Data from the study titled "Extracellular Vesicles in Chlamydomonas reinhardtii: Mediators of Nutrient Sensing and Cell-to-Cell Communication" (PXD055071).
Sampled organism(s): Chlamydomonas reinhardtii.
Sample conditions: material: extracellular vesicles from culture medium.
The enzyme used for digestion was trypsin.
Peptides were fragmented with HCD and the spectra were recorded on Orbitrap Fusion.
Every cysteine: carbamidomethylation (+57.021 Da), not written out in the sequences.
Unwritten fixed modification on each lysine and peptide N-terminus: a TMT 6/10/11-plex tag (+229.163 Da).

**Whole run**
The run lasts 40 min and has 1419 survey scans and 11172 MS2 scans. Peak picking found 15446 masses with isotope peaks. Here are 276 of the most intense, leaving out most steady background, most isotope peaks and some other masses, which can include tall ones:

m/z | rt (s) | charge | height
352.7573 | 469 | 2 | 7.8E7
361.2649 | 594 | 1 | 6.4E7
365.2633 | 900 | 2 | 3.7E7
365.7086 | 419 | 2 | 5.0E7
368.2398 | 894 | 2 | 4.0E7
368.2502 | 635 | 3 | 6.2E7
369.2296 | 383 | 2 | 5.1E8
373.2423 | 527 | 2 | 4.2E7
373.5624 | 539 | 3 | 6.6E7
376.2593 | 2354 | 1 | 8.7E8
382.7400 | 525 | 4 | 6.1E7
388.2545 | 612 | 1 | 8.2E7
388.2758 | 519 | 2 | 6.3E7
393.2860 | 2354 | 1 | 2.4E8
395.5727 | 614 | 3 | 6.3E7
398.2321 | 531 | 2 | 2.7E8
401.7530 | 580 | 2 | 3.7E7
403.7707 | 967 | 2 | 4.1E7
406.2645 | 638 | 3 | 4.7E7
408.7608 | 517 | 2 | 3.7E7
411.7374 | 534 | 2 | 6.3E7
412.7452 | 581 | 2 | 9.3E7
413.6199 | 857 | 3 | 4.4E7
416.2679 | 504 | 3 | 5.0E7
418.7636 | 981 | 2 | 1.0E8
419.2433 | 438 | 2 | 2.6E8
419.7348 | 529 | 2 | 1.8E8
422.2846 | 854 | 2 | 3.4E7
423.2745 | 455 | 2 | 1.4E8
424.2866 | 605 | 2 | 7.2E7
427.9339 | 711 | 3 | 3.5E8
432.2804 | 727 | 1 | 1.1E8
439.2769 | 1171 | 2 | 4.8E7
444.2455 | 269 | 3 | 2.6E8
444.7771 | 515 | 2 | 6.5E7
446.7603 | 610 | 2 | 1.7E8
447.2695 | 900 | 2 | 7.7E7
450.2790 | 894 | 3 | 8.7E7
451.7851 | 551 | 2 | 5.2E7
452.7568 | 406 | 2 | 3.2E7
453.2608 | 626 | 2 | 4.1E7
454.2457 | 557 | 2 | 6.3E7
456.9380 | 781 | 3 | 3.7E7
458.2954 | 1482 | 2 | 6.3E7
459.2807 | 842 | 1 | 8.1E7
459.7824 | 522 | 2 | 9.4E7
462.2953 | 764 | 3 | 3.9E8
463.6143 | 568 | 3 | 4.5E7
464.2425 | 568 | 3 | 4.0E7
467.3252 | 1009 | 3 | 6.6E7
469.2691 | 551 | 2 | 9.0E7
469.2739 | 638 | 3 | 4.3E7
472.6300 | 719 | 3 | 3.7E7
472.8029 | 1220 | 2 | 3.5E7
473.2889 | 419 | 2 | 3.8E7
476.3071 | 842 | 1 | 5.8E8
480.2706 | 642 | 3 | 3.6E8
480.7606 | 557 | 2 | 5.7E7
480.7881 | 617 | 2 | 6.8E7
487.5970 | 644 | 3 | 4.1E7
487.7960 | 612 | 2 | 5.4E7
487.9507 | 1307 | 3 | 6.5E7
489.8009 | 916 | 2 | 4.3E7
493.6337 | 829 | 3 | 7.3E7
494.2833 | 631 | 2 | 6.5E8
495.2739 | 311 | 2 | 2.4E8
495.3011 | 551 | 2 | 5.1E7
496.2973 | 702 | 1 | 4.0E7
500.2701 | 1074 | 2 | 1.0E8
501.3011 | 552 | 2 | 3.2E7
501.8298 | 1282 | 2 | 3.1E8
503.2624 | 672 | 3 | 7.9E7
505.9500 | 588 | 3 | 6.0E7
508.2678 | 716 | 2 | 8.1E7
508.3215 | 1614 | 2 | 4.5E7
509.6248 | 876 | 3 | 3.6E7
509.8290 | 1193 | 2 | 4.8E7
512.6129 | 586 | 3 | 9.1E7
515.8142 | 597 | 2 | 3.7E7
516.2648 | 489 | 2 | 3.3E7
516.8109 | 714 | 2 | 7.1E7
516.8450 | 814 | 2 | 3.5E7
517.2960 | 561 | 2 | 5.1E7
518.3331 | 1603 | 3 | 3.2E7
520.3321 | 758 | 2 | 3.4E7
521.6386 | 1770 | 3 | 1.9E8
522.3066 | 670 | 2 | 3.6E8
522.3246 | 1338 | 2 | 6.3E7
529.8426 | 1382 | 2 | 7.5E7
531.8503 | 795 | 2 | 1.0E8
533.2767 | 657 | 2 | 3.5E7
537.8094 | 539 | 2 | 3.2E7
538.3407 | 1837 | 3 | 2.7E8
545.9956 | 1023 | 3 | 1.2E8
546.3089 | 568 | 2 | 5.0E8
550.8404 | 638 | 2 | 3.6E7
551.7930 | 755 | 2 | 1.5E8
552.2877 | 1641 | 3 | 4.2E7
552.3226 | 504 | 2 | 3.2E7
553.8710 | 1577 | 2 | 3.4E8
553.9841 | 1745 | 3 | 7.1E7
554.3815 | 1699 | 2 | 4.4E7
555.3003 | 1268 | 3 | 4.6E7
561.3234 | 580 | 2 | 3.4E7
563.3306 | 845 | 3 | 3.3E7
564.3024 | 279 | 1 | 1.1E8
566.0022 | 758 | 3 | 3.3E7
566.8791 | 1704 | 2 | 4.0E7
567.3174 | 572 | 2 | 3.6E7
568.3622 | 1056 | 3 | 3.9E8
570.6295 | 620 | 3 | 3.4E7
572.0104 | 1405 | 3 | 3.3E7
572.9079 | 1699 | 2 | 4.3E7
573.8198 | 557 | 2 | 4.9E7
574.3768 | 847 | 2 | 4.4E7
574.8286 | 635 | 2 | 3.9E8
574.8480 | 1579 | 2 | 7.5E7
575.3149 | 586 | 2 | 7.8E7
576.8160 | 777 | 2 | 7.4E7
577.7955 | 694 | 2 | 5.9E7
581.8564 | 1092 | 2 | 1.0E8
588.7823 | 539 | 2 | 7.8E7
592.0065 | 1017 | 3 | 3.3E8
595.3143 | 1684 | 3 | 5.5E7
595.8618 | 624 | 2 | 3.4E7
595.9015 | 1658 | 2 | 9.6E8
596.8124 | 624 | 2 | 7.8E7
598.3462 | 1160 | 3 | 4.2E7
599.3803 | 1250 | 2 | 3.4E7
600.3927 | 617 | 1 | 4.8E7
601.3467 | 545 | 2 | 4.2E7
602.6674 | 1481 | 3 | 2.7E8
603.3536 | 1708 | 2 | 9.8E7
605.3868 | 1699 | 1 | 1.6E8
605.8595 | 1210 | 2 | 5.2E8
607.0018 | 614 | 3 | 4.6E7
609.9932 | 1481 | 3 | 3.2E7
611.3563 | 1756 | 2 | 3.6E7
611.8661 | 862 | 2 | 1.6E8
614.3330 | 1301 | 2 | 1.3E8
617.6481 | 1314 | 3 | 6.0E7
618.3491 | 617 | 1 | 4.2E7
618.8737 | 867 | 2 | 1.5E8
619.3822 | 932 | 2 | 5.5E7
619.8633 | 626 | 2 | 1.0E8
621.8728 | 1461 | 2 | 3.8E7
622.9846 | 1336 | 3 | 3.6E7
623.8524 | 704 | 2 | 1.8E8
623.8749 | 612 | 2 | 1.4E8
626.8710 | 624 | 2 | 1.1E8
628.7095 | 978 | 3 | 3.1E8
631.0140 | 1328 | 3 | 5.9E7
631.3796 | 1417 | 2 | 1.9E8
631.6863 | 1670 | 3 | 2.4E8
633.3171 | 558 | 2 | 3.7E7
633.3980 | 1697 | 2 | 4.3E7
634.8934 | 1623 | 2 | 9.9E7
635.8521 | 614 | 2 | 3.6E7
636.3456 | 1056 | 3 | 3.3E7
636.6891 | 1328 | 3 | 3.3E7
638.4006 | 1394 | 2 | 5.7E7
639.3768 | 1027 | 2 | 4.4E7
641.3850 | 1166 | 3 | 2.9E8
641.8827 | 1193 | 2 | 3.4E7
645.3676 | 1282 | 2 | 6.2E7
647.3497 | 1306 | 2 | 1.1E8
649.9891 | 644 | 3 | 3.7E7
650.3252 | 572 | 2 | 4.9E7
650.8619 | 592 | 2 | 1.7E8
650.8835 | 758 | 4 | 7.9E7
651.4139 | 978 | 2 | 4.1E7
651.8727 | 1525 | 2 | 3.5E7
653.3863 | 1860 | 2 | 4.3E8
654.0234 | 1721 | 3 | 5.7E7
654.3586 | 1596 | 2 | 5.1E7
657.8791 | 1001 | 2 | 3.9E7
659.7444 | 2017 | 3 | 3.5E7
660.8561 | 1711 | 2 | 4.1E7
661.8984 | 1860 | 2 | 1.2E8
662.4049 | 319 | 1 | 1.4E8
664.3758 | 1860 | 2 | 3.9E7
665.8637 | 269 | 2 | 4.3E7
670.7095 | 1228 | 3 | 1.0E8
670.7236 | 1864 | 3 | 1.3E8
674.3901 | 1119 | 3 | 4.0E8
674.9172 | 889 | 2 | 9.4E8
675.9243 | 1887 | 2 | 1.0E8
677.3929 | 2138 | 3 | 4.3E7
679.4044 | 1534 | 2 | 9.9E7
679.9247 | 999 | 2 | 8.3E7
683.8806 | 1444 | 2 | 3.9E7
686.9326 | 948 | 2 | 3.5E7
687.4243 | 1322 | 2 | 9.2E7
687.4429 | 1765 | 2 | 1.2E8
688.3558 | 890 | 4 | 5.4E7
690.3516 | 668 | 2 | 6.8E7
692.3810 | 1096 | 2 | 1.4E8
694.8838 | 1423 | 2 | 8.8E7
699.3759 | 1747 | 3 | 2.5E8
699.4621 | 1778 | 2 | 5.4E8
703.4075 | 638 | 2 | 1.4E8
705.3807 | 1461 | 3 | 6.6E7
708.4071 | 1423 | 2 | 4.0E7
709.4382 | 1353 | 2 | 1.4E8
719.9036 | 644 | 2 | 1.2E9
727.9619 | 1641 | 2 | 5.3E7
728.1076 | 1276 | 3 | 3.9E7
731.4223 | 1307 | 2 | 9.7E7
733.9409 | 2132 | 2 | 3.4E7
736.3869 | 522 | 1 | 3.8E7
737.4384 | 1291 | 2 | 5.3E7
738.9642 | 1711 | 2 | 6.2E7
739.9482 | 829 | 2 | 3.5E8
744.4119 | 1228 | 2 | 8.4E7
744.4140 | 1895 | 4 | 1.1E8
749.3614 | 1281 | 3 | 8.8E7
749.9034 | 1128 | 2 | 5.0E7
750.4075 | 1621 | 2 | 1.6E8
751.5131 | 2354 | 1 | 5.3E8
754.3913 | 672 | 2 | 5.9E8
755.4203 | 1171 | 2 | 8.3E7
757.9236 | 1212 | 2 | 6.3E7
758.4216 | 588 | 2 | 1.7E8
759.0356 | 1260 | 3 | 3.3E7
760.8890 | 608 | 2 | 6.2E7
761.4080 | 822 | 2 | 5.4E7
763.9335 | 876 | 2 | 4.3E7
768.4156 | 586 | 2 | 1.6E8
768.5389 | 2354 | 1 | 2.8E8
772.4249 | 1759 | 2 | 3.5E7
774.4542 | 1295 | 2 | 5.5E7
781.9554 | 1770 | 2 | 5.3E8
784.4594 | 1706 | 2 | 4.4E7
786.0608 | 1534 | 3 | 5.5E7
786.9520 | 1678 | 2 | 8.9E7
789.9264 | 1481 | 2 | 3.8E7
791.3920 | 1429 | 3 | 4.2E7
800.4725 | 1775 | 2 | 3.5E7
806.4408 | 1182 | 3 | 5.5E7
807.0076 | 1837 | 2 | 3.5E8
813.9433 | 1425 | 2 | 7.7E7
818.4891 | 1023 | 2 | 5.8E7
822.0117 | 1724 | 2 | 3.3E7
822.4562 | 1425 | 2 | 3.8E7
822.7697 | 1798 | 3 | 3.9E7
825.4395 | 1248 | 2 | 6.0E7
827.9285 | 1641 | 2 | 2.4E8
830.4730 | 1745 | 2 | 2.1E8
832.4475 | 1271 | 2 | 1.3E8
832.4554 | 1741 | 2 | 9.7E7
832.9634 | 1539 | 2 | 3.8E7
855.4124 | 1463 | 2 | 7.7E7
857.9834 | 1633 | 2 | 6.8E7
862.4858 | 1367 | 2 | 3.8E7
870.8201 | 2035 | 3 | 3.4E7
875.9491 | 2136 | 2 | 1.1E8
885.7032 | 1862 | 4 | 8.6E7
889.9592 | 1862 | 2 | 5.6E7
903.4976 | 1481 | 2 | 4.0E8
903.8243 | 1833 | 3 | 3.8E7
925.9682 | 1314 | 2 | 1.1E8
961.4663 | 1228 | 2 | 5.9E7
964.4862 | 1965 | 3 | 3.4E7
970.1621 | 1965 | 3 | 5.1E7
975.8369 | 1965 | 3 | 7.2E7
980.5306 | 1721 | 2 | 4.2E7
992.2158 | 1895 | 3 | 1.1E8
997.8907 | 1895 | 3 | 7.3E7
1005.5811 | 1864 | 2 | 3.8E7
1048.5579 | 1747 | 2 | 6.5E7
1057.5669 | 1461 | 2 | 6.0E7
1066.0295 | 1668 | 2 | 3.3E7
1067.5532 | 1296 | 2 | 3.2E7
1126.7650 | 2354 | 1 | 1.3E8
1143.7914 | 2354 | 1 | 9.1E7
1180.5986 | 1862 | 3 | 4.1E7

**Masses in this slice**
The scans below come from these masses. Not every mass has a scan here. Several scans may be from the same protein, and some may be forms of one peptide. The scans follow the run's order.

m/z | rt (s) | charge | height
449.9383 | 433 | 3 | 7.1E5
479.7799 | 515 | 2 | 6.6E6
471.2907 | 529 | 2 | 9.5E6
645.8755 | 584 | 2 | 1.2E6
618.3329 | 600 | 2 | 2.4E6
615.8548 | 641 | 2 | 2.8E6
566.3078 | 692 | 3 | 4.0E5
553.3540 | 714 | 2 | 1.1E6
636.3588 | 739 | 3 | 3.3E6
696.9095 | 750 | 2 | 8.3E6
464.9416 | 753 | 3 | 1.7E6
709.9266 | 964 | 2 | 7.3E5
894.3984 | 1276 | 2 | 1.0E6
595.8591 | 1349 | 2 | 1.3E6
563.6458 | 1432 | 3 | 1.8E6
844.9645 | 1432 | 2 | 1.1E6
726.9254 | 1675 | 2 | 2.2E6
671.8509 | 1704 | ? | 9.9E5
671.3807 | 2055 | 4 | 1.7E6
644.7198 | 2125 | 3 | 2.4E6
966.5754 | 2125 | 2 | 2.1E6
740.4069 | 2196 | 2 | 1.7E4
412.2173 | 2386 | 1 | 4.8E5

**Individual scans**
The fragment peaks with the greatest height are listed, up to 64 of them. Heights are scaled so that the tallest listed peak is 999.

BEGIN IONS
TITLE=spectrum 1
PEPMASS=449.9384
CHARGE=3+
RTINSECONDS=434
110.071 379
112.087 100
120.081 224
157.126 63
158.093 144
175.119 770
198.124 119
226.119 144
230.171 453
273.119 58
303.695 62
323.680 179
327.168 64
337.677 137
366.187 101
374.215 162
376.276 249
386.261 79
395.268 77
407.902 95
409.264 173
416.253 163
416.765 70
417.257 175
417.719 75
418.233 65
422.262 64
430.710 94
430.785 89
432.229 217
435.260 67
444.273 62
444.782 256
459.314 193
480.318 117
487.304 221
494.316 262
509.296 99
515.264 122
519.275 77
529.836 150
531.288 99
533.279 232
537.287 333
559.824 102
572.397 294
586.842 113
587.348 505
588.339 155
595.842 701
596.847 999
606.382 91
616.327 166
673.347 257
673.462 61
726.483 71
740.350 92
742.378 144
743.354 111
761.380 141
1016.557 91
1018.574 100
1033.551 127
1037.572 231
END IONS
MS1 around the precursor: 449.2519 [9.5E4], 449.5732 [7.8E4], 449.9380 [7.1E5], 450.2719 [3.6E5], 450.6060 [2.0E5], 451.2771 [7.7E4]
Match: KTEAVADR 0.99
From: Intraflagellar transport protein 57 (IFT57, Q2XQY7)
Assignments:
112.09	Imm-R-NH3
158.09	y(1)-NH3
175.12	y(1)
230.17	intact tag
273.12	y(2)-NH3
409.26	b(3)^2
444.78	b(4)^2
494.32	b(5)^2
529.84	b(6)^2
531.29	y(5)
587.35	b(7)^2
761.38	y(7)

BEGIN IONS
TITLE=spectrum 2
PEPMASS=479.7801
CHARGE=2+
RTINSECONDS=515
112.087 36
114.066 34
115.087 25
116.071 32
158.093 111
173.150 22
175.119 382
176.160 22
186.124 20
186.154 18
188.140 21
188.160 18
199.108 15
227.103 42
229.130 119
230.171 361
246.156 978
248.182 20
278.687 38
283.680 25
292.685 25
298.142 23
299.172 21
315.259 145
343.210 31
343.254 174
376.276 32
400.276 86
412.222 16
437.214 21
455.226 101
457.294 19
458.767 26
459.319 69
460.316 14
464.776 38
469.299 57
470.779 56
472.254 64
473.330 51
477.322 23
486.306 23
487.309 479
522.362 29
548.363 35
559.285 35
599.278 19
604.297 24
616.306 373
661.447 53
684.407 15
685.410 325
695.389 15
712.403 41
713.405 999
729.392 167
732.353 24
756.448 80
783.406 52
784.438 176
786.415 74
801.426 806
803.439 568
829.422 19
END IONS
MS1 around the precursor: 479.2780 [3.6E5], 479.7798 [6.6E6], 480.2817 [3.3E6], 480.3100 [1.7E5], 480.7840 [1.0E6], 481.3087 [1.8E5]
Match: IGSPEAR 0.98
From: ABC transporter domain-containing protein (CHLRE_16g648700v5, A0A2K3CSN6)
Assignments:
112.09	Imm-R-NH3
158.09	y(1)-NH3
175.12	y(1)
199.11	internal-PE-CO
227.10	internal-PE
229.13	y(2)-NH3
230.17	intact tag
246.16	y(2)
298.14	internal-PEA
315.26	a(1)
343.25	b(1)
400.28	b(2)
455.23	y(4)-NH3
459.32	a(3)
469.30	b(3)-H2O
470.78	precursor-H2O^2
472.25	y(4)
487.31	b(3)
559.29	y(5)
599.28	y(6)-NH3
616.31	y(6)
685.41	a(5)
695.39	b(5)-H2O
713.41	b(5)
756.45	a(6)
784.44	b(6)

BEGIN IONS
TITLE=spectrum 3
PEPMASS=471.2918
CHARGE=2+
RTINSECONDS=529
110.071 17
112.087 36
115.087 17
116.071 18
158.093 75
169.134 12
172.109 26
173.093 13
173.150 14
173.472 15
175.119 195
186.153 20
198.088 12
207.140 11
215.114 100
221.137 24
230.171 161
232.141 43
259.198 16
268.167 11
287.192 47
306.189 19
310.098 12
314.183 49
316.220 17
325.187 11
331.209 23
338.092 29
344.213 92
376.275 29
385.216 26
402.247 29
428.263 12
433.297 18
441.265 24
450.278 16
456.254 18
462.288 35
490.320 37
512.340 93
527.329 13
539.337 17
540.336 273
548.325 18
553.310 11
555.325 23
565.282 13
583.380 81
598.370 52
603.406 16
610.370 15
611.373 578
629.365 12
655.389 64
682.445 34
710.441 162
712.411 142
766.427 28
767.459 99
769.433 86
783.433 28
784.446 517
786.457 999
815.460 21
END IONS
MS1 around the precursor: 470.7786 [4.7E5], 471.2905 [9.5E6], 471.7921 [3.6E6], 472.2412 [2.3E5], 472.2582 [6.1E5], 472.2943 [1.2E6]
Match: GGPVAVGR 0.95
From: Intraflagellar transport protein 57 (IFT57, Q2XQY7)
Assignments:
112.09	Imm-R-NH3
158.09	y(1)-NH3
175.12	y(1)
215.11	y(2)-NH3
230.17	intact tag
232.14	y(2)
259.20	a(1)
268.17	internal-PVA
287.19	b(1)
314.18	y(3)-NH3
316.22	a(2)
325.19	internal-GPVA
331.21	y(3)
344.21	b(2)
385.22	y(4)-NH3
402.25	y(4)
441.27	b(3)
462.29	precursor-H2O^2
512.34	a(4)
540.34	b(4)
583.38	a(5)
598.37	y(6)
611.37	b(5)
655.39	y(7)
682.45	a(6)
710.44	b(6)
767.46	b(7)

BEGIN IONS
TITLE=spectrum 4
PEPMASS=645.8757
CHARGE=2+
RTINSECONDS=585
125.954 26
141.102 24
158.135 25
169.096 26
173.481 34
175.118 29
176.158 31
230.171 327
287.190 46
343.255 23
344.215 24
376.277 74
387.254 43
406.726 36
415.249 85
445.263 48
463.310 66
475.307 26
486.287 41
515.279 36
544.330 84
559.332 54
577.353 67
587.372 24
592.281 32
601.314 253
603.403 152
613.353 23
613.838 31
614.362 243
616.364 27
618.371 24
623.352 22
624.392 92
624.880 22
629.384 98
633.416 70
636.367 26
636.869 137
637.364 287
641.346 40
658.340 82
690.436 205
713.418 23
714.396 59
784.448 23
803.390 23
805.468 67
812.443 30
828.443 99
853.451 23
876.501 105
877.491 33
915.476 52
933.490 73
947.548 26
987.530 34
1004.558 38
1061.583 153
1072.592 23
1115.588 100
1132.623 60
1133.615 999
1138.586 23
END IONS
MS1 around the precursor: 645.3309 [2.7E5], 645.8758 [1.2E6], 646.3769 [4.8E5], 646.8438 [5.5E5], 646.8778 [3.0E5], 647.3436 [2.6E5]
Match: GQADLNSK 0.99
From: Dynamin-related GTPase (CHLRE_05g245950v5, A0A2K3DS62)
Assignments:
230.17	intact tag
287.19	b(1)
376.28	y(1)
387.25	a(2)
415.25	b(2)
463.31	y(2)
486.29	b(3)
577.35	y(3)
601.31	b(4)
636.87	precursor-H2O^2
637.36	precursor-NH3^2
690.44	y(4)
714.40	b(5)
805.47	y(5)
828.44	b(6)
876.50	y(6)
915.48	b(7)
987.53	y(7)-NH3
1004.56	y(7)

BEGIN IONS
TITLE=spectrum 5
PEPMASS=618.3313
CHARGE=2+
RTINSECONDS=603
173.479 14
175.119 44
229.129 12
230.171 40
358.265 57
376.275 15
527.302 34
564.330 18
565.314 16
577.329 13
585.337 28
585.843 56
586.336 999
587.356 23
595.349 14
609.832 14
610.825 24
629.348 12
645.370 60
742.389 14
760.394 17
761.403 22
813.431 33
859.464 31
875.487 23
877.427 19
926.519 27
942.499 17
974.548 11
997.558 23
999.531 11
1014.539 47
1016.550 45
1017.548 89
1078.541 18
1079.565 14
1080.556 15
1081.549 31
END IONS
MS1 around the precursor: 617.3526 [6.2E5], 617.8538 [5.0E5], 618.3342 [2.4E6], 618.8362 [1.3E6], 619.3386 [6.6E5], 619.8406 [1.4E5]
Match: M(ox)VDNTALAR 0.90
From: asparagine--tRNA ligase (CHLRE_03g193800v5, A0A2K3DYJ4)
Assignments:
175.12	y(1)
229.13	y(2)-NH3
230.17	intact tag
527.30	b(3)-CH4SO
586.34	precursor-CH4SO^2
645.37	y(6)
742.39	y(7)-H2O
760.39	y(7)
813.43	b(6)-CH4SO
859.46	y(8)
877.43	b(6)
926.52	b(7)-CH4SO
997.56	b(8)-CH4SO

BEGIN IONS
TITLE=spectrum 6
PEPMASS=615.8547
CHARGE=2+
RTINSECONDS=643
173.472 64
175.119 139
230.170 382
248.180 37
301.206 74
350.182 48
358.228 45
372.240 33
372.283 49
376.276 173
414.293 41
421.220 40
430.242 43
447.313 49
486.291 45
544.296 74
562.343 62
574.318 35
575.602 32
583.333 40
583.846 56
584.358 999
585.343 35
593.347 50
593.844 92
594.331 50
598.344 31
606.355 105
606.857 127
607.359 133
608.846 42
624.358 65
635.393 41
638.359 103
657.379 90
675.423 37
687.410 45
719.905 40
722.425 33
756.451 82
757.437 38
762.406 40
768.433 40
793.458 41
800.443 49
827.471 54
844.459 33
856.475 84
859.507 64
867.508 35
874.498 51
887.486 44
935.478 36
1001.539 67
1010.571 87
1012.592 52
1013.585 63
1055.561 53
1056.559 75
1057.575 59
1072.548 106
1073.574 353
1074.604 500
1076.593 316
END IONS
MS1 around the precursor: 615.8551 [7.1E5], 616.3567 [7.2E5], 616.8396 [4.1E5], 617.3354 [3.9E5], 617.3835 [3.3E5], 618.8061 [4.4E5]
Match: NAELVATQR 0.90
From: Flagellar radial spoke protein 3 (RSP3, P12759)
Assignments:
175.12	y(1)
230.17	intact tag
544.30	b(3)
606.86	precursor-H2O^2
607.36	precursor-H2O^2 13C
657.38	b(4)
687.41	y(6)
756.45	b(5)
827.47	b(6)
887.49	y(8)

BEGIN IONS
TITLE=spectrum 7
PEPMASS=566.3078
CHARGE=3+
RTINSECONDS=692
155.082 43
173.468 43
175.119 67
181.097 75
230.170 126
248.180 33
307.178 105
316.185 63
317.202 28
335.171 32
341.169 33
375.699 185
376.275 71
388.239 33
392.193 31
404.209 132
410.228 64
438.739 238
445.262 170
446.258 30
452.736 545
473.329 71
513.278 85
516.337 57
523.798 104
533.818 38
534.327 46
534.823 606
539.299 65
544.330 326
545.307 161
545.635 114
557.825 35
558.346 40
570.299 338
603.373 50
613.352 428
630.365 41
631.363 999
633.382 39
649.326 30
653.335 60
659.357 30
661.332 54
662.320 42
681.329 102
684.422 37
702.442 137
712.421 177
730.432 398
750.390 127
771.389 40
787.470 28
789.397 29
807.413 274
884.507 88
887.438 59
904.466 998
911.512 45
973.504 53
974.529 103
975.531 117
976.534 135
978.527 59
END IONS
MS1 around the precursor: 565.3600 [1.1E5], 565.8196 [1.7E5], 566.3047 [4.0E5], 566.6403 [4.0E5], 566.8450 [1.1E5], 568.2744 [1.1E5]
Match: unassigned

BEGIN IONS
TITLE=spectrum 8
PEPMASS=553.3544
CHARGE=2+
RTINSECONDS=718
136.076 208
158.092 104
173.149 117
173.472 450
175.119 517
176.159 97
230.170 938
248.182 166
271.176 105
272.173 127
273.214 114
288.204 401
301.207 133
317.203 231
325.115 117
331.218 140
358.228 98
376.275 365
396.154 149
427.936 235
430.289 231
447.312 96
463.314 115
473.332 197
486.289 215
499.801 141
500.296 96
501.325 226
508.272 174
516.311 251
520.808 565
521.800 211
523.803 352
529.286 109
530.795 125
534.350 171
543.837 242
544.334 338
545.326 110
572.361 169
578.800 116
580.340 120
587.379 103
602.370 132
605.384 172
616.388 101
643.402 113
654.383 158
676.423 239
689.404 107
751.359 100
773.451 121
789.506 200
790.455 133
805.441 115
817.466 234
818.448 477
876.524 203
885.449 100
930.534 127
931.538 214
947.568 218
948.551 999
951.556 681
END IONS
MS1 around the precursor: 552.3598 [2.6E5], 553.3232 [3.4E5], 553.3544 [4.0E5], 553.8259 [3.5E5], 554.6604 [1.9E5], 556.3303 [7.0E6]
Match: SLAAASK 0.99
From: asparagine--tRNA ligase (CHLRE_03g193800v5, A0A2K3DYJ4)
Assignments:
230.17	intact tag
317.20	b(1)
376.28	y(1)
430.29	b(2)
463.31	y(2)
473.33	a(3)
501.33	b(3)
534.35	y(3)
572.36	b(4)
587.38	y(4)-H2O
605.38	y(4)
643.40	b(5)
676.42	y(5)
789.51	y(6)

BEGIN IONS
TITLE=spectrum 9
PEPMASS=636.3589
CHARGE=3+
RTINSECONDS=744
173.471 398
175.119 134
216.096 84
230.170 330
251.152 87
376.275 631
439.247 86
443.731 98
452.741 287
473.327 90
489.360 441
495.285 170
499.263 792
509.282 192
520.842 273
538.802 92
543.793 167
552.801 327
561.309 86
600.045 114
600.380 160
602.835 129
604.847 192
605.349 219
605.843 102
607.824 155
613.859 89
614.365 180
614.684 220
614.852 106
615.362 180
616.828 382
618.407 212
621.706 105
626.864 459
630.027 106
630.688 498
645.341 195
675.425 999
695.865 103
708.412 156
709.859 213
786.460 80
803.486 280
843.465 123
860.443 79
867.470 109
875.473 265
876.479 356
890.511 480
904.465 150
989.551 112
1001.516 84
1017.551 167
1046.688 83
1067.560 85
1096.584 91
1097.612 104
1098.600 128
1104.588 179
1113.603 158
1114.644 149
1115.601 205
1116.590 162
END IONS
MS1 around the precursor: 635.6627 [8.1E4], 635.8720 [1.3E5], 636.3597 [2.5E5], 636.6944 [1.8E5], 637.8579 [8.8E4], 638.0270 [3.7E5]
Match: RDGGTSTLSQGEIK 0.99
From: Vacuolar protein sorting-associated protein 28 homolog (CHLRE_16g678100v5, A8J3R6)
Assignments:
216.10	internal-SQ
230.17	intact tag
251.15	b(2)^2
376.28	y(1)
443.73	b(7)-H2O^2
452.74	b(7)^2
489.36	y(2)
509.28	b(8)^2
543.79	b(9)-H2O^2
552.80	b(9)^2
600.38	y(3)-H2O
607.82	b(10)-H2O^2
616.83	b(10)^2
618.41	y(3)
630.69	precursor-NH3^3
645.34	b(11)^2
675.43	y(4)
709.86	b(12)^2
786.46	y(5)-NH3
803.49	y(5)
876.48	a(7)
890.51	y(6)
904.47	b(7)
1017.55	b(8)
1104.59	b(9)

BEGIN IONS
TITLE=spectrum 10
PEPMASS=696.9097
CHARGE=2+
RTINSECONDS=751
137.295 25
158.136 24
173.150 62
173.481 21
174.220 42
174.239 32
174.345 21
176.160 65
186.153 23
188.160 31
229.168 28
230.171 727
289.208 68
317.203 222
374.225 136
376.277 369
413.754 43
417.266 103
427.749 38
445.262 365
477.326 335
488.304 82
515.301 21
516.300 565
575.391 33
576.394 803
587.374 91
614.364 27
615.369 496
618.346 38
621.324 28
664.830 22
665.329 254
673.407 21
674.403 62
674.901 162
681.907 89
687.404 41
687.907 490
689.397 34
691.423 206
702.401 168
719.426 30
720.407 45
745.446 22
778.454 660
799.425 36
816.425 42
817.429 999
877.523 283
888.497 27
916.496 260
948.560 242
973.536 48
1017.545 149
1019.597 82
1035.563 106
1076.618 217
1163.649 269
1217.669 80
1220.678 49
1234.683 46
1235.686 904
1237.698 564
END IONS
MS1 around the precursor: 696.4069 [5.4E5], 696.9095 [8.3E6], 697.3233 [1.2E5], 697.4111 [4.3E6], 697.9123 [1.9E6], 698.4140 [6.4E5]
Match: SGAAVSDVTK 0.99
From: Apple domain-containing protein (CHLRE_16g692200v5, A0A2K3CSI6)
Assignments:
230.17	intact tag
289.21	a(1)
317.20	b(1)
374.23	b(2)
376.28	y(1)
417.27	a(3)
445.26	b(3)
477.33	y(2)
488.30	a(4)
516.30	b(4)
576.39	y(3)
587.37	a(5)
615.37	b(5)
673.41	y(4)-H2O
674.40	a(6)
687.91	precursor-H2O^2
691.42	y(4)
702.40	b(6)
778.45	y(5)
799.43	b(7)-H2O
817.43	b(7)
877.52	y(6)
888.50	a(8)
916.50	b(8)
948.56	y(7)
1017.55	b(9)
1019.60	y(8)
1076.62	y(9)

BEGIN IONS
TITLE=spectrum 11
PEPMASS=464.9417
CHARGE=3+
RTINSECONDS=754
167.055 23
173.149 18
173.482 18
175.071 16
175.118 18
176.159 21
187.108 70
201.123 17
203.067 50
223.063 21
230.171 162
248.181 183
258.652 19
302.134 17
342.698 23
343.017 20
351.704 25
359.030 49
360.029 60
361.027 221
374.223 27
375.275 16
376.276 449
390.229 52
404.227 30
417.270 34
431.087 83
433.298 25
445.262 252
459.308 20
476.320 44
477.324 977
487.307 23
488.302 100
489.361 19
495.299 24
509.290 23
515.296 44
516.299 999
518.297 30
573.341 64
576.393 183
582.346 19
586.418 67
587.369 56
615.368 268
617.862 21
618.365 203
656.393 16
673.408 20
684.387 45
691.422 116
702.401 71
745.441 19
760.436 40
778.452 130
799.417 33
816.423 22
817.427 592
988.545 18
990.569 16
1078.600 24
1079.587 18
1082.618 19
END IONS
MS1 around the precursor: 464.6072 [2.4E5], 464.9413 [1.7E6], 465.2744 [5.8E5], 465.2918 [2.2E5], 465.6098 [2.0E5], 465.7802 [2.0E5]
Same neutral mass as scan 10, in a different charge state and at about the same time. Recurring here: scan 10's b(5), b(6), b(7), y(1), y(2), y(3), y(4) and y(5).
Match: SGAAVSDVTK 0.99
From: Apple domain-containing protein (CHLRE_16g692200v5, A0A2K3CSI6)
Assignments:
175.07	internal-SD-CO
187.11	internal-VS
201.12	internal-VT
203.07	internal-SD
230.17	intact tag
302.13	internal-VSD
374.22	b(2)
376.28	y(1)
417.27	a(3)
445.26	b(3)
477.32	y(2)
488.30	a(4)
516.30	b(4)
576.39	y(3)
587.37	a(5)
615.37	b(5)
673.41	y(4)-H2O
684.39	b(6)-H2O
691.42	y(4)
702.40	b(6)
760.44	y(5)-H2O
778.45	y(5)
799.42	b(7)-H2O
817.43	b(7)

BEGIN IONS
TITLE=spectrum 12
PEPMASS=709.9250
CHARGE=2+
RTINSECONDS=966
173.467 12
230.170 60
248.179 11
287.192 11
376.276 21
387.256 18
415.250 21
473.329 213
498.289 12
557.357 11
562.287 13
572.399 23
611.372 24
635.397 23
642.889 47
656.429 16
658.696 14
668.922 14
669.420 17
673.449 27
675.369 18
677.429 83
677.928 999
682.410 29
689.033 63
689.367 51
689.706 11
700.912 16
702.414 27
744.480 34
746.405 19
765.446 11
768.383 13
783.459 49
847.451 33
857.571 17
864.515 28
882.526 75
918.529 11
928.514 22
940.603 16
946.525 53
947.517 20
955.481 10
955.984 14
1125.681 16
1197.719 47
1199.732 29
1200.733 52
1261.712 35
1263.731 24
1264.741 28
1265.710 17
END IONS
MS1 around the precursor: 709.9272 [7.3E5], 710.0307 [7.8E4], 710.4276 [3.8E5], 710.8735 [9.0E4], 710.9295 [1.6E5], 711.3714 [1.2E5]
Match: GQM(ox)LATVPK 0.99
From: Dynamin-related GTPase (CHLRE_05g245950v5, A0A2K3DS62)
Assignments:
230.17	intact tag
287.19	b(1)
376.28	y(1)
387.26	a(2)
415.25	b(2)
473.33	y(2)
498.29	b(3)-CH4SO
562.29	b(3)
572.40	y(3)
611.37	b(4)-CH4SO
673.45	y(4)
675.37	b(4)
677.93	precursor-CH4SO^2
682.41	b(5)-CH4SO
700.91	precursor-H2O^2
744.48	y(5)
746.41	b(5)
783.46	b(6)-CH4SO
847.45	b(6)
857.57	y(6)
882.53	b(7)-CH4SO
918.53	a(7)
928.51	b(7)-H2O
940.60	y(7)-CH4SO
946.53	b(7)

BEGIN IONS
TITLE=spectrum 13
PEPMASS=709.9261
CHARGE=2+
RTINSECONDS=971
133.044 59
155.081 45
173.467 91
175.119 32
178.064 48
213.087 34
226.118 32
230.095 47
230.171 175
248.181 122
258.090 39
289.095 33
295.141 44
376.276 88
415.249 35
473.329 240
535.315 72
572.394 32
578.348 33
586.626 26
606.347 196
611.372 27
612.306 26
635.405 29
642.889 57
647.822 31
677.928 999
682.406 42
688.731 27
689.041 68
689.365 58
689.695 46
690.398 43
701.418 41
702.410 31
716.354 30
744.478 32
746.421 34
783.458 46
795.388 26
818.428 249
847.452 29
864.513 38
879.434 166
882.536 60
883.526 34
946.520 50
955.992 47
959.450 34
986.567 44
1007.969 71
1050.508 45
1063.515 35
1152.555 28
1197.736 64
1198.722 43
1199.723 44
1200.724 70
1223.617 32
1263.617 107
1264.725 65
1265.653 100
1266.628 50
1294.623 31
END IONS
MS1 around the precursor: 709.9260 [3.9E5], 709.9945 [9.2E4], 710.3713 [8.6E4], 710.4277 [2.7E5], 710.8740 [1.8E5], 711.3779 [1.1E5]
The same precursor as scan 12 and at about the same time. Recurring here: that scan's b(2), b(6), b(7), y(1), y(2), y(3) and y(5).
Match: GQM(ox)LATVPK 0.90
From: Dynamin-related GTPase (CHLRE_05g245950v5, A0A2K3DS62)
Assignments:
230.17	intact tag
376.28	y(1)
415.25	b(2)
473.33	y(2)
572.39	y(3)
611.37	b(4)-CH4SO
677.93	precursor-CH4SO^2
682.41	b(5)-CH4SO
701.42	precursor-NH3^2
744.48	y(5)
783.46	b(6)-CH4SO
847.45	b(6)
946.52	b(7)

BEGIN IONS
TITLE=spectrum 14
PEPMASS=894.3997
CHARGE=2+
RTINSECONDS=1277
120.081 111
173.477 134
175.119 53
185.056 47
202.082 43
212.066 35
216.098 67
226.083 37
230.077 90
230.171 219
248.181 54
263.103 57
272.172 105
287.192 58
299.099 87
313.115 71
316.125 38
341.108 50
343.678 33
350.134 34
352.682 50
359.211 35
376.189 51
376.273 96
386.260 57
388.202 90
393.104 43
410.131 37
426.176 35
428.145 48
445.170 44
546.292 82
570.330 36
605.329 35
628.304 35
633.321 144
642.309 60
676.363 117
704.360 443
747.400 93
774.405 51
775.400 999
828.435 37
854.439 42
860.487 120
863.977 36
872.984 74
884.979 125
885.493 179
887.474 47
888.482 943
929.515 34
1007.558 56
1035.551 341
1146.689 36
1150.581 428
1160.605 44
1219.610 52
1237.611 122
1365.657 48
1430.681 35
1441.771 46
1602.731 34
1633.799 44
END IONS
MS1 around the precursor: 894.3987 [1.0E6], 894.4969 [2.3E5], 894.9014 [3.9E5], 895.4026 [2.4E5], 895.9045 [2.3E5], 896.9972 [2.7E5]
Match: unassigned

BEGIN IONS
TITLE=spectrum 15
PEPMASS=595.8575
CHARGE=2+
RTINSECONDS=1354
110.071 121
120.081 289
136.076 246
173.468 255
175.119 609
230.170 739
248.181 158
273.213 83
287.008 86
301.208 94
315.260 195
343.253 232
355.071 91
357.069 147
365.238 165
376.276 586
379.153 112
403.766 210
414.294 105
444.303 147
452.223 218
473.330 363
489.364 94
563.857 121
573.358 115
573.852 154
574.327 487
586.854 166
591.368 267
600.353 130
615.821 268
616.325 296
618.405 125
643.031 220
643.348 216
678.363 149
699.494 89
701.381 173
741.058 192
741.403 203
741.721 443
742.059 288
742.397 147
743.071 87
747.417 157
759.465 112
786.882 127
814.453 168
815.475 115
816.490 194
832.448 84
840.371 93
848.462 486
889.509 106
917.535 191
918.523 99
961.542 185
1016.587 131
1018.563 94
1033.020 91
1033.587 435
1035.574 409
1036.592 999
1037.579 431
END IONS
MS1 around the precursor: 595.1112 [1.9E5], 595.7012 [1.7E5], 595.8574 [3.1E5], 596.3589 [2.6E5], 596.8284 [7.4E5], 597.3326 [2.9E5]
Match: ITFPAGTVR 0.99
From: 4-hydroxy-3-methylbut-2-en-1-yl diphosphate synthase (ferredoxin), chloroplastic (HDS, Q4VKB7)
Assignments:
120.08	Imm-F
175.12	y(1)
230.17	intact tag
315.26	a(1)
343.25	b(1)
444.30	b(2)
573.36	b(3)-H2O
586.85	precursor-H2O^2
591.37	b(3)
600.35	y(6)
747.42	y(7)
759.47	b(5)
816.49	b(6)
848.46	y(8)
917.54	b(7)
1016.59	b(8)

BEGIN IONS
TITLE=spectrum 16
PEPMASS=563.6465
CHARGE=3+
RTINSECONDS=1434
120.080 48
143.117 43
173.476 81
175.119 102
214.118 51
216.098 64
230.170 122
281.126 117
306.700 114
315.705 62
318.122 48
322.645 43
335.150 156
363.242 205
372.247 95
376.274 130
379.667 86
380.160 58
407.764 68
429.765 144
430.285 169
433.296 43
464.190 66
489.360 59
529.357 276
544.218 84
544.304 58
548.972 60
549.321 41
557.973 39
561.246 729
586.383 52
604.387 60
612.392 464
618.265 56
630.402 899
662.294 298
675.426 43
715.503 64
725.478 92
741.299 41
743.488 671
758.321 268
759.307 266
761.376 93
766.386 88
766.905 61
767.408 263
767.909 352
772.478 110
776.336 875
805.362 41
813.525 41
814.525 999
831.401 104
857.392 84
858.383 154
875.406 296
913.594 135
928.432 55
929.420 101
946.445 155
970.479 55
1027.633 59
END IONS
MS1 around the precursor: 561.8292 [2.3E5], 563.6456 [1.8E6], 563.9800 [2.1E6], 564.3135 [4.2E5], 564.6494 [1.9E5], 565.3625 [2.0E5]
Match: SIVTLAVNTPECR 0.99
From: Dynamin-related GTPase (CHLRE_05g245950v5, A0A2K3DS62)
Assignments:
175.12	y(1)
214.12	internal-VN
216.10	internal-NT
230.17	intact tag
281.13	y(4)^2
318.12	y(2)-NH3
322.65	y(5)-H2O^2
335.15	y(2)
379.67	y(6)-H2O^2
380.16	y(6)-NH3^2
430.29	b(2)
464.19	y(3)
529.36	b(3)
544.22	y(4)-NH3
557.97	precursor-NH3^3
561.25	y(4)
612.39	b(4)-H2O
630.40	b(4)
662.29	y(5)
725.48	b(5)-H2O
743.49	b(5)
758.32	y(6)-H2O
759.31	y(6)-NH3
776.34	y(6)
814.53	b(6)
857.39	y(7)-H2O
858.38	y(7)-NH3
875.41	y(7)
913.59	b(7)
928.43	y(8)-H2O
929.42	y(8)-NH3
946.45	y(8)
1027.63	b(8)

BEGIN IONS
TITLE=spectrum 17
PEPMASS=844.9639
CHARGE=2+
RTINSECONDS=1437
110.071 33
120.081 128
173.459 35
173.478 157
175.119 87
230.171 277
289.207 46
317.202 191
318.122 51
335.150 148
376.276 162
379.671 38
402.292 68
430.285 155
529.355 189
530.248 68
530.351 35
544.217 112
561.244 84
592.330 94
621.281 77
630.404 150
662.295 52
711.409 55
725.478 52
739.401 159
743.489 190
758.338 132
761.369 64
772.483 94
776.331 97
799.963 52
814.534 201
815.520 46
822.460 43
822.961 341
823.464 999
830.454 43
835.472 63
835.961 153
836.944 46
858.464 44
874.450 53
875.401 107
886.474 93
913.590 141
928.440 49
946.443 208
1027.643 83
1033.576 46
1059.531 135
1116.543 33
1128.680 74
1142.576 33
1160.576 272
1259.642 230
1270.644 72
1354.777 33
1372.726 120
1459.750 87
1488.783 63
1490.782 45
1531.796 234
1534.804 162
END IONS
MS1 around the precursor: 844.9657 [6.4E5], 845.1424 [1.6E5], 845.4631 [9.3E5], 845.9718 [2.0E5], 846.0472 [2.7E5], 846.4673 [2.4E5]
The same neutral mass as scan 16, in a different charge state and at about the same time. Recurring here: that scan's b(8), y(1), y(2), y(4), y(5), y(6), y(7) and y(8).
Match: SIVTLAVNTPECR 0.99
From: Dynamin-related GTPase (CHLRE_05g245950v5, A0A2K3DS62)
Assignments:
175.12	y(1)
230.17	intact tag
289.21	a(1)
317.20	b(1)
318.12	y(2)-NH3
335.15	y(2)
379.67	y(6)-H2O^2
402.29	a(2)
430.29	b(2)
529.36	b(3)
544.22	y(4)-NH3
561.24	y(4)
630.40	b(4)
662.30	y(5)
725.48	b(5)-H2O
743.49	b(5)
776.33	y(6)
814.53	b(6)
835.96	precursor-H2O^2
875.40	y(7)
913.59	b(7)
928.44	y(8)-H2O
946.44	y(8)
1027.64	b(8)
1059.53	y(9)
1128.68	b(9)
1142.58	y(10)-H2O
1160.58	y(10)
1259.64	y(11)
1354.78	b(11)
1372.73	y(12)

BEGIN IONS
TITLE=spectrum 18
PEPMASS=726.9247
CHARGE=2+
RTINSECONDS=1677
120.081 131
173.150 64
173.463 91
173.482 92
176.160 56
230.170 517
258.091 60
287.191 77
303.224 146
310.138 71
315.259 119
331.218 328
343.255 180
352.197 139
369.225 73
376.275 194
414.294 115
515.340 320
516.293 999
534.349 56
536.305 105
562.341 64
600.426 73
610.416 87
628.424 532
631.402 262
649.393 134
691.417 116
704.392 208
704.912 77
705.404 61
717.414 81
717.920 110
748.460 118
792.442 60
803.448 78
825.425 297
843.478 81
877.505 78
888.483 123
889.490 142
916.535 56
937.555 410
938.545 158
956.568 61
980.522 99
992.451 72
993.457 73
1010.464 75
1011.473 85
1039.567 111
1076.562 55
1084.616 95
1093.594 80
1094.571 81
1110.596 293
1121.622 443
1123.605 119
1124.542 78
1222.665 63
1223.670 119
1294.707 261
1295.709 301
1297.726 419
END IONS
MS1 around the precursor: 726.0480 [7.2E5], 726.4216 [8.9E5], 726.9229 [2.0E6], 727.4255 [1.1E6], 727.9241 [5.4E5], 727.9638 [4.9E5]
Match: IATLPPDFPPR 0.99
From: Vacuolar protein sorting-associated protein 28 homolog (CHLRE_16g678100v5, A8J3R6)
Assignments:
120.08	Imm-F
230.17	intact tag
310.14	internal-PPD
315.26	a(1)
343.26	b(1)
352.20	y(3)-NH3
369.23	y(3)
414.29	b(2)
515.34	b(3)
516.29	y(4)
600.43	a(4)
610.42	b(4)-H2O
628.42	b(4)
717.92	precursor-H2O^2
825.43	y(7)
937.56	b(7)
1039.57	y(9)
1084.62	b(8)
1110.60	y(10)

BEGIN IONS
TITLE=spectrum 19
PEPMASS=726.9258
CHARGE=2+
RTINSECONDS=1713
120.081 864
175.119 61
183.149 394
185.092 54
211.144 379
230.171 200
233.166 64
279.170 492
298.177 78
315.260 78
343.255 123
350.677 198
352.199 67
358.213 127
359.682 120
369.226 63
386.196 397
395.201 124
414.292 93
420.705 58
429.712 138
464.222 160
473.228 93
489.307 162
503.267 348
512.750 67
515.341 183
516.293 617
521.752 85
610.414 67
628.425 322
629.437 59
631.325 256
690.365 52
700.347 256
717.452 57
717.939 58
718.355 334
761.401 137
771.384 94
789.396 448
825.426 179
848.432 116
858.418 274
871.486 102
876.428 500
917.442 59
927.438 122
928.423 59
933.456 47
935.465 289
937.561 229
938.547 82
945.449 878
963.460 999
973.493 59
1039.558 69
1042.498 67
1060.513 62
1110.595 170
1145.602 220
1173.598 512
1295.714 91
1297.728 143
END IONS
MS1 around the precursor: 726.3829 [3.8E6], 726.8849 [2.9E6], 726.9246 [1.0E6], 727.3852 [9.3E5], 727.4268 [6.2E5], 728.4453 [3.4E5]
The same precursor as scan 18. The peaks in common include scan 18's b(3), b(4), b(7), y(3), y(4), y(7), y(9) and y(10).
Match: IATLPPDFPPR 0.99
From: Vacuolar protein sorting-associated protein 28 homolog (CHLRE_16g678100v5, A8J3R6)
Assignments:
120.08	Imm-F
175.12	y(1)
230.17	intact tag
315.26	a(1)
343.26	b(1)
352.20	y(3)-NH3
369.23	y(3)
414.29	b(2)
515.34	b(3)
516.29	y(4)
610.41	b(4)-H2O
628.43	b(4)
631.33	y(5)
825.43	y(7)
937.56	b(7)
1039.56	y(9)
1110.60	y(10)

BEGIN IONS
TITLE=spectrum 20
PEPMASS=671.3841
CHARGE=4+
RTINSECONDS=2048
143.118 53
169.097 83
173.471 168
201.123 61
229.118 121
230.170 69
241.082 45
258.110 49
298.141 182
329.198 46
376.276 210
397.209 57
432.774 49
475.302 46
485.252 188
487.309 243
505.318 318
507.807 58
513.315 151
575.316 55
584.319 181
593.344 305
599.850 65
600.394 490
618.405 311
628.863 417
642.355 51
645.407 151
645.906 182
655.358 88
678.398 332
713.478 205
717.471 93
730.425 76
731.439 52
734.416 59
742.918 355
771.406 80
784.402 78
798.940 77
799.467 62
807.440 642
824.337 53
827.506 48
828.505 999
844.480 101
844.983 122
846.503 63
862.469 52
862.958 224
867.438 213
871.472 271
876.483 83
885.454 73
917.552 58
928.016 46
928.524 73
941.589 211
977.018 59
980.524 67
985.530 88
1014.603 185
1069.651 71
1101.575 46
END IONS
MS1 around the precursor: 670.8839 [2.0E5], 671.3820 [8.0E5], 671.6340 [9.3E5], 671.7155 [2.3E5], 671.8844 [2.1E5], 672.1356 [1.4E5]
Match: SGLLLDLQEEVAGKEEPQLR 0.99
From: Dynamin-related GTPase (CHLRE_05g245950v5, A0A2K3DS62)
Assignments:
201.12	internal-LD-CO
229.12	internal-LD
230.17	intact tag
258.11	internal-QE
487.31	b(3)
513.32	y(4)
593.34	y(8)^2
600.39	b(4)
628.86	y(9)^2
642.36	y(5)
678.40	y(10)^2
713.48	b(5)
742.92	y(11)^2
771.41	y(6)
807.44	y(12)^2
828.51	b(6)
862.47	y(13)-H2O^2
862.96	y(13)-NH3^2
871.47	y(13)^2
928.02	y(14)^2
928.52	y(14)^2 13C
941.59	b(7)
977.02	y(15)-NH3^2
985.53	y(15)^2
1069.65	b(8)

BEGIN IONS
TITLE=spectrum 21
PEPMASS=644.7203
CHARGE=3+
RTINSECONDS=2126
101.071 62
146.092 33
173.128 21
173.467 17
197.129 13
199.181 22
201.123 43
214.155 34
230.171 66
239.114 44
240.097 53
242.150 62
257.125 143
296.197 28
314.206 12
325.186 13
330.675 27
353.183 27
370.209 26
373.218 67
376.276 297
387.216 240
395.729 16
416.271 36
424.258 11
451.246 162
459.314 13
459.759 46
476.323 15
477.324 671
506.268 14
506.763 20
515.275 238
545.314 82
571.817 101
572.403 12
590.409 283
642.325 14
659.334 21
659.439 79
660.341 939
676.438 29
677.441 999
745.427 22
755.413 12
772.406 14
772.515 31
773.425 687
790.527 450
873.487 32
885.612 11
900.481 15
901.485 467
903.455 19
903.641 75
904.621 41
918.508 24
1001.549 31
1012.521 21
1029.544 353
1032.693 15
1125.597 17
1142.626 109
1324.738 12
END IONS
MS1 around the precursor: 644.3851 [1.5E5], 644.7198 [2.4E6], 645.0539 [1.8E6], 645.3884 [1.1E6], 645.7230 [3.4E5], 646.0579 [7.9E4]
Match: SVEDIQQLISLTK 0.99
From: Eukaryotic translation initiation factor 3 subunit A (CHLRE_13g564250v5, A0A2K3CZ51)
Assignments:
101.07	Imm-Q
173.13	internal-IS-CO
201.12	internal-IS
214.16	internal-IQ-CO
230.17	intact tag
242.15	internal-IQ
257.13	internal-QQ
296.20	internal-LIS-H2O
314.21	internal-LIS
370.21	internal-IQQ
376.28	y(1)
416.27	b(2)
459.31	y(2)-H2O
477.32	y(2)
545.31	b(3)
572.40	y(3)-H2O
590.41	y(3)
642.33	b(4)-H2O
660.34	b(4)
677.44	y(4)
745.43	a(5)
755.41	b(5)-H2O
772.52	y(5)-H2O
773.43	b(5)
790.53	y(5)
873.49	a(6)
901.49	b(6)
1001.55	a(7)
1012.52	b(7)-NH3
1029.54	b(7)
1125.60	b(8)-NH3
1142.63	b(8)
1324.74	b(10)-H2O

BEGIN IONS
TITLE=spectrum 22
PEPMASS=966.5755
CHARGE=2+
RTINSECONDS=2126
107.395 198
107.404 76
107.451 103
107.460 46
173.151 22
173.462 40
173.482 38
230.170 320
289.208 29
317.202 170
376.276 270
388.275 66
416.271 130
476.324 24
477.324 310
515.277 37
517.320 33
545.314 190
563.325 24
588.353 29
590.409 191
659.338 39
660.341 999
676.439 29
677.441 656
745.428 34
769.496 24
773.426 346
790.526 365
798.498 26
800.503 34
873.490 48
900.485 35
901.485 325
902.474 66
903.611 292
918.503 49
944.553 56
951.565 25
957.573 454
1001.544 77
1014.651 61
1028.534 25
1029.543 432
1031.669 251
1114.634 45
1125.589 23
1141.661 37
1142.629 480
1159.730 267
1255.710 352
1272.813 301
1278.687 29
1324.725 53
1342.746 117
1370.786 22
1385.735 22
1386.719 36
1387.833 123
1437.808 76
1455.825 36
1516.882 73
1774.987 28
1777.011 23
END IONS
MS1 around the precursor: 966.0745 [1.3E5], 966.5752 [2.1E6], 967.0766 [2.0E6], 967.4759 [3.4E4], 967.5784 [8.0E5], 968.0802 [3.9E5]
Same neutral mass as scan 21, in a different charge state and at about the same time. Shared peaks include scan 21's b(6), b(7), b(8), y(1), y(2), y(3), y(4) and y(5).
Match: SVEDIQQLISLTK 0.99
From: Eukaryotic translation initiation factor 3 subunit A (CHLRE_13g564250v5, A0A2K3CZ51)
Assignments:
230.17	intact tag
289.21	a(1)
317.20	b(1)
376.28	y(1)
388.28	a(2)
416.27	b(2)
477.32	y(2)
517.32	a(3)
545.31	b(3)
590.41	y(3)
660.34	b(4)
677.44	y(4)
745.43	a(5)
773.43	b(5)
790.53	y(5)
873.49	a(6)
901.49	b(6)
903.61	y(6)
957.57	precursor-H2O^2
1001.54	a(7)
1014.65	y(7)-NH3
1029.54	b(7)
1031.67	y(7)
1114.63	a(8)
1142.63	b(8)
1159.73	y(8)
1255.71	b(9)
1272.81	y(9)
1324.73	b(10)-H2O
1342.75	b(10)
1387.83	y(10)
1437.81	b(11)-H2O
1455.83	b(11)
1516.88	y(11)

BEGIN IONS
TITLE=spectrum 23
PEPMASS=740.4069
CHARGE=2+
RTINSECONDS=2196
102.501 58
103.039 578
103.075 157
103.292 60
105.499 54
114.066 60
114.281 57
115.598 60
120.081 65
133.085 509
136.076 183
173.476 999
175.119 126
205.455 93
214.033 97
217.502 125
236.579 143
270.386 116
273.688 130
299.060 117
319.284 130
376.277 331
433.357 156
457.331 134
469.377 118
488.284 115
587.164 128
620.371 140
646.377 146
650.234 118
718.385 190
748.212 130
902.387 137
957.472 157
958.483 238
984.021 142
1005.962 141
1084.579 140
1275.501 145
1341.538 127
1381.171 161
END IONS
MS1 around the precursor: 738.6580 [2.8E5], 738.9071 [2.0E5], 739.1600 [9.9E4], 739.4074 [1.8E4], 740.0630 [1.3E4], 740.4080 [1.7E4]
Match: none found

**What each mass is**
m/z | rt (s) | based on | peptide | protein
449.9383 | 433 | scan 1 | KTEAVADR | IFT57
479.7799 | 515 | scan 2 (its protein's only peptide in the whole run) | IGSPEAR | ABC transporter domain-containing protein (A0A2K3CSN6) (rests on one peptide)
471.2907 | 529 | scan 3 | GGPVAVGR | IFT57
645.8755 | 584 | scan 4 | GQADLNSK | Dynamin-related GTPase (A0A2K3DS62)
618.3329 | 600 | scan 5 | M(ox)VDNTALAR | asparagine--tRNA ligase (A0A2K3DYJ4)
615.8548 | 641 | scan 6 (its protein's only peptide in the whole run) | NAELVATQR | RSP3 (rests on one peptide)
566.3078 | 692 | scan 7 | not assigned | -
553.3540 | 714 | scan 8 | SLAAASK | asparagine--tRNA ligase (A0A2K3DYJ4)
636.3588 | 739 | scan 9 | RDGGTSTLSQGEIK | Vacuolar protein sorting-associated protein 28 homolog (A8J3R6)
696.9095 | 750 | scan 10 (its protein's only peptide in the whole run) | SGAAVSDVTK | Apple domain-containing protein (A0A2K3CSI6) (rests on one peptide)
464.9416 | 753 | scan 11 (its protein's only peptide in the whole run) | SGAAVSDVTK | Apple domain-containing protein (A0A2K3CSI6) (rests on one peptide)
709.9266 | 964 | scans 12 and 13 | GQM(ox)LATVPK | Dynamin-related GTPase (A0A2K3DS62)
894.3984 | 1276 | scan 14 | not assigned | -
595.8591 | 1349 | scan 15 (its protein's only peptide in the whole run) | ITFPAGTVR | HDS (rests on one peptide)
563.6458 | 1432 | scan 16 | SIVTLAVNTPECR | Dynamin-related GTPase (A0A2K3DS62)
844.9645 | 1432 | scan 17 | SIVTLAVNTPECR | Dynamin-related GTPase (A0A2K3DS62)
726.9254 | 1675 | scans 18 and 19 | IATLPPDFPPR | Vacuolar protein sorting-associated protein 28 homolog (A8J3R6)
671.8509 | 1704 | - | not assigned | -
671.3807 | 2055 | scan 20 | SGLLLDLQEEVAGKEEPQLR | Dynamin-related GTPase (A0A2K3DS62)
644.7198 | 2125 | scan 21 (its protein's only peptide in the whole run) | SVEDIQQLISLTK | Eukaryotic translation initiation factor 3 subunit A (A0A2K3CZ51) (rests on one peptide)
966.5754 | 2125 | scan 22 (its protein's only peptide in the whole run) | SVEDIQQLISLTK | Eukaryotic translation initiation factor 3 subunit A (A0A2K3CZ51) (rests on one peptide)
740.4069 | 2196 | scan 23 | not assigned | -
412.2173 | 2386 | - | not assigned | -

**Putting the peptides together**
- Scans 1 and 3: 2 peptides of Intraflagellar transport protein 57 (IFT57, Q2XQY7). These scans cover residues 57-64 and 380-387 of its 469 residues.
- Scans 4, 12, 13, 16, 17 and 20: 4 peptides of Dynamin-related GTPase (CHLRE_05g245950v5, A0A2K3DS62). These scans cover residues 247-254, 437-449, 555-563 and 575-594 of its 628 residues.
- Scans 5 and 8: 2 peptides of asparagine--tRNA ligase (CHLRE_03g193800v5, A0A2K3DYJ4). These scans cover residues 185-191 and 321-329 of its 500 residues.
- Scans 9, 18 and 19: 2 peptides of Vacuolar protein sorting-associated protein 28 homolog (CHLRE_16g678100v5, A8J3R6). These scans cover residues 9-22 and 170-180 of its 225 residues.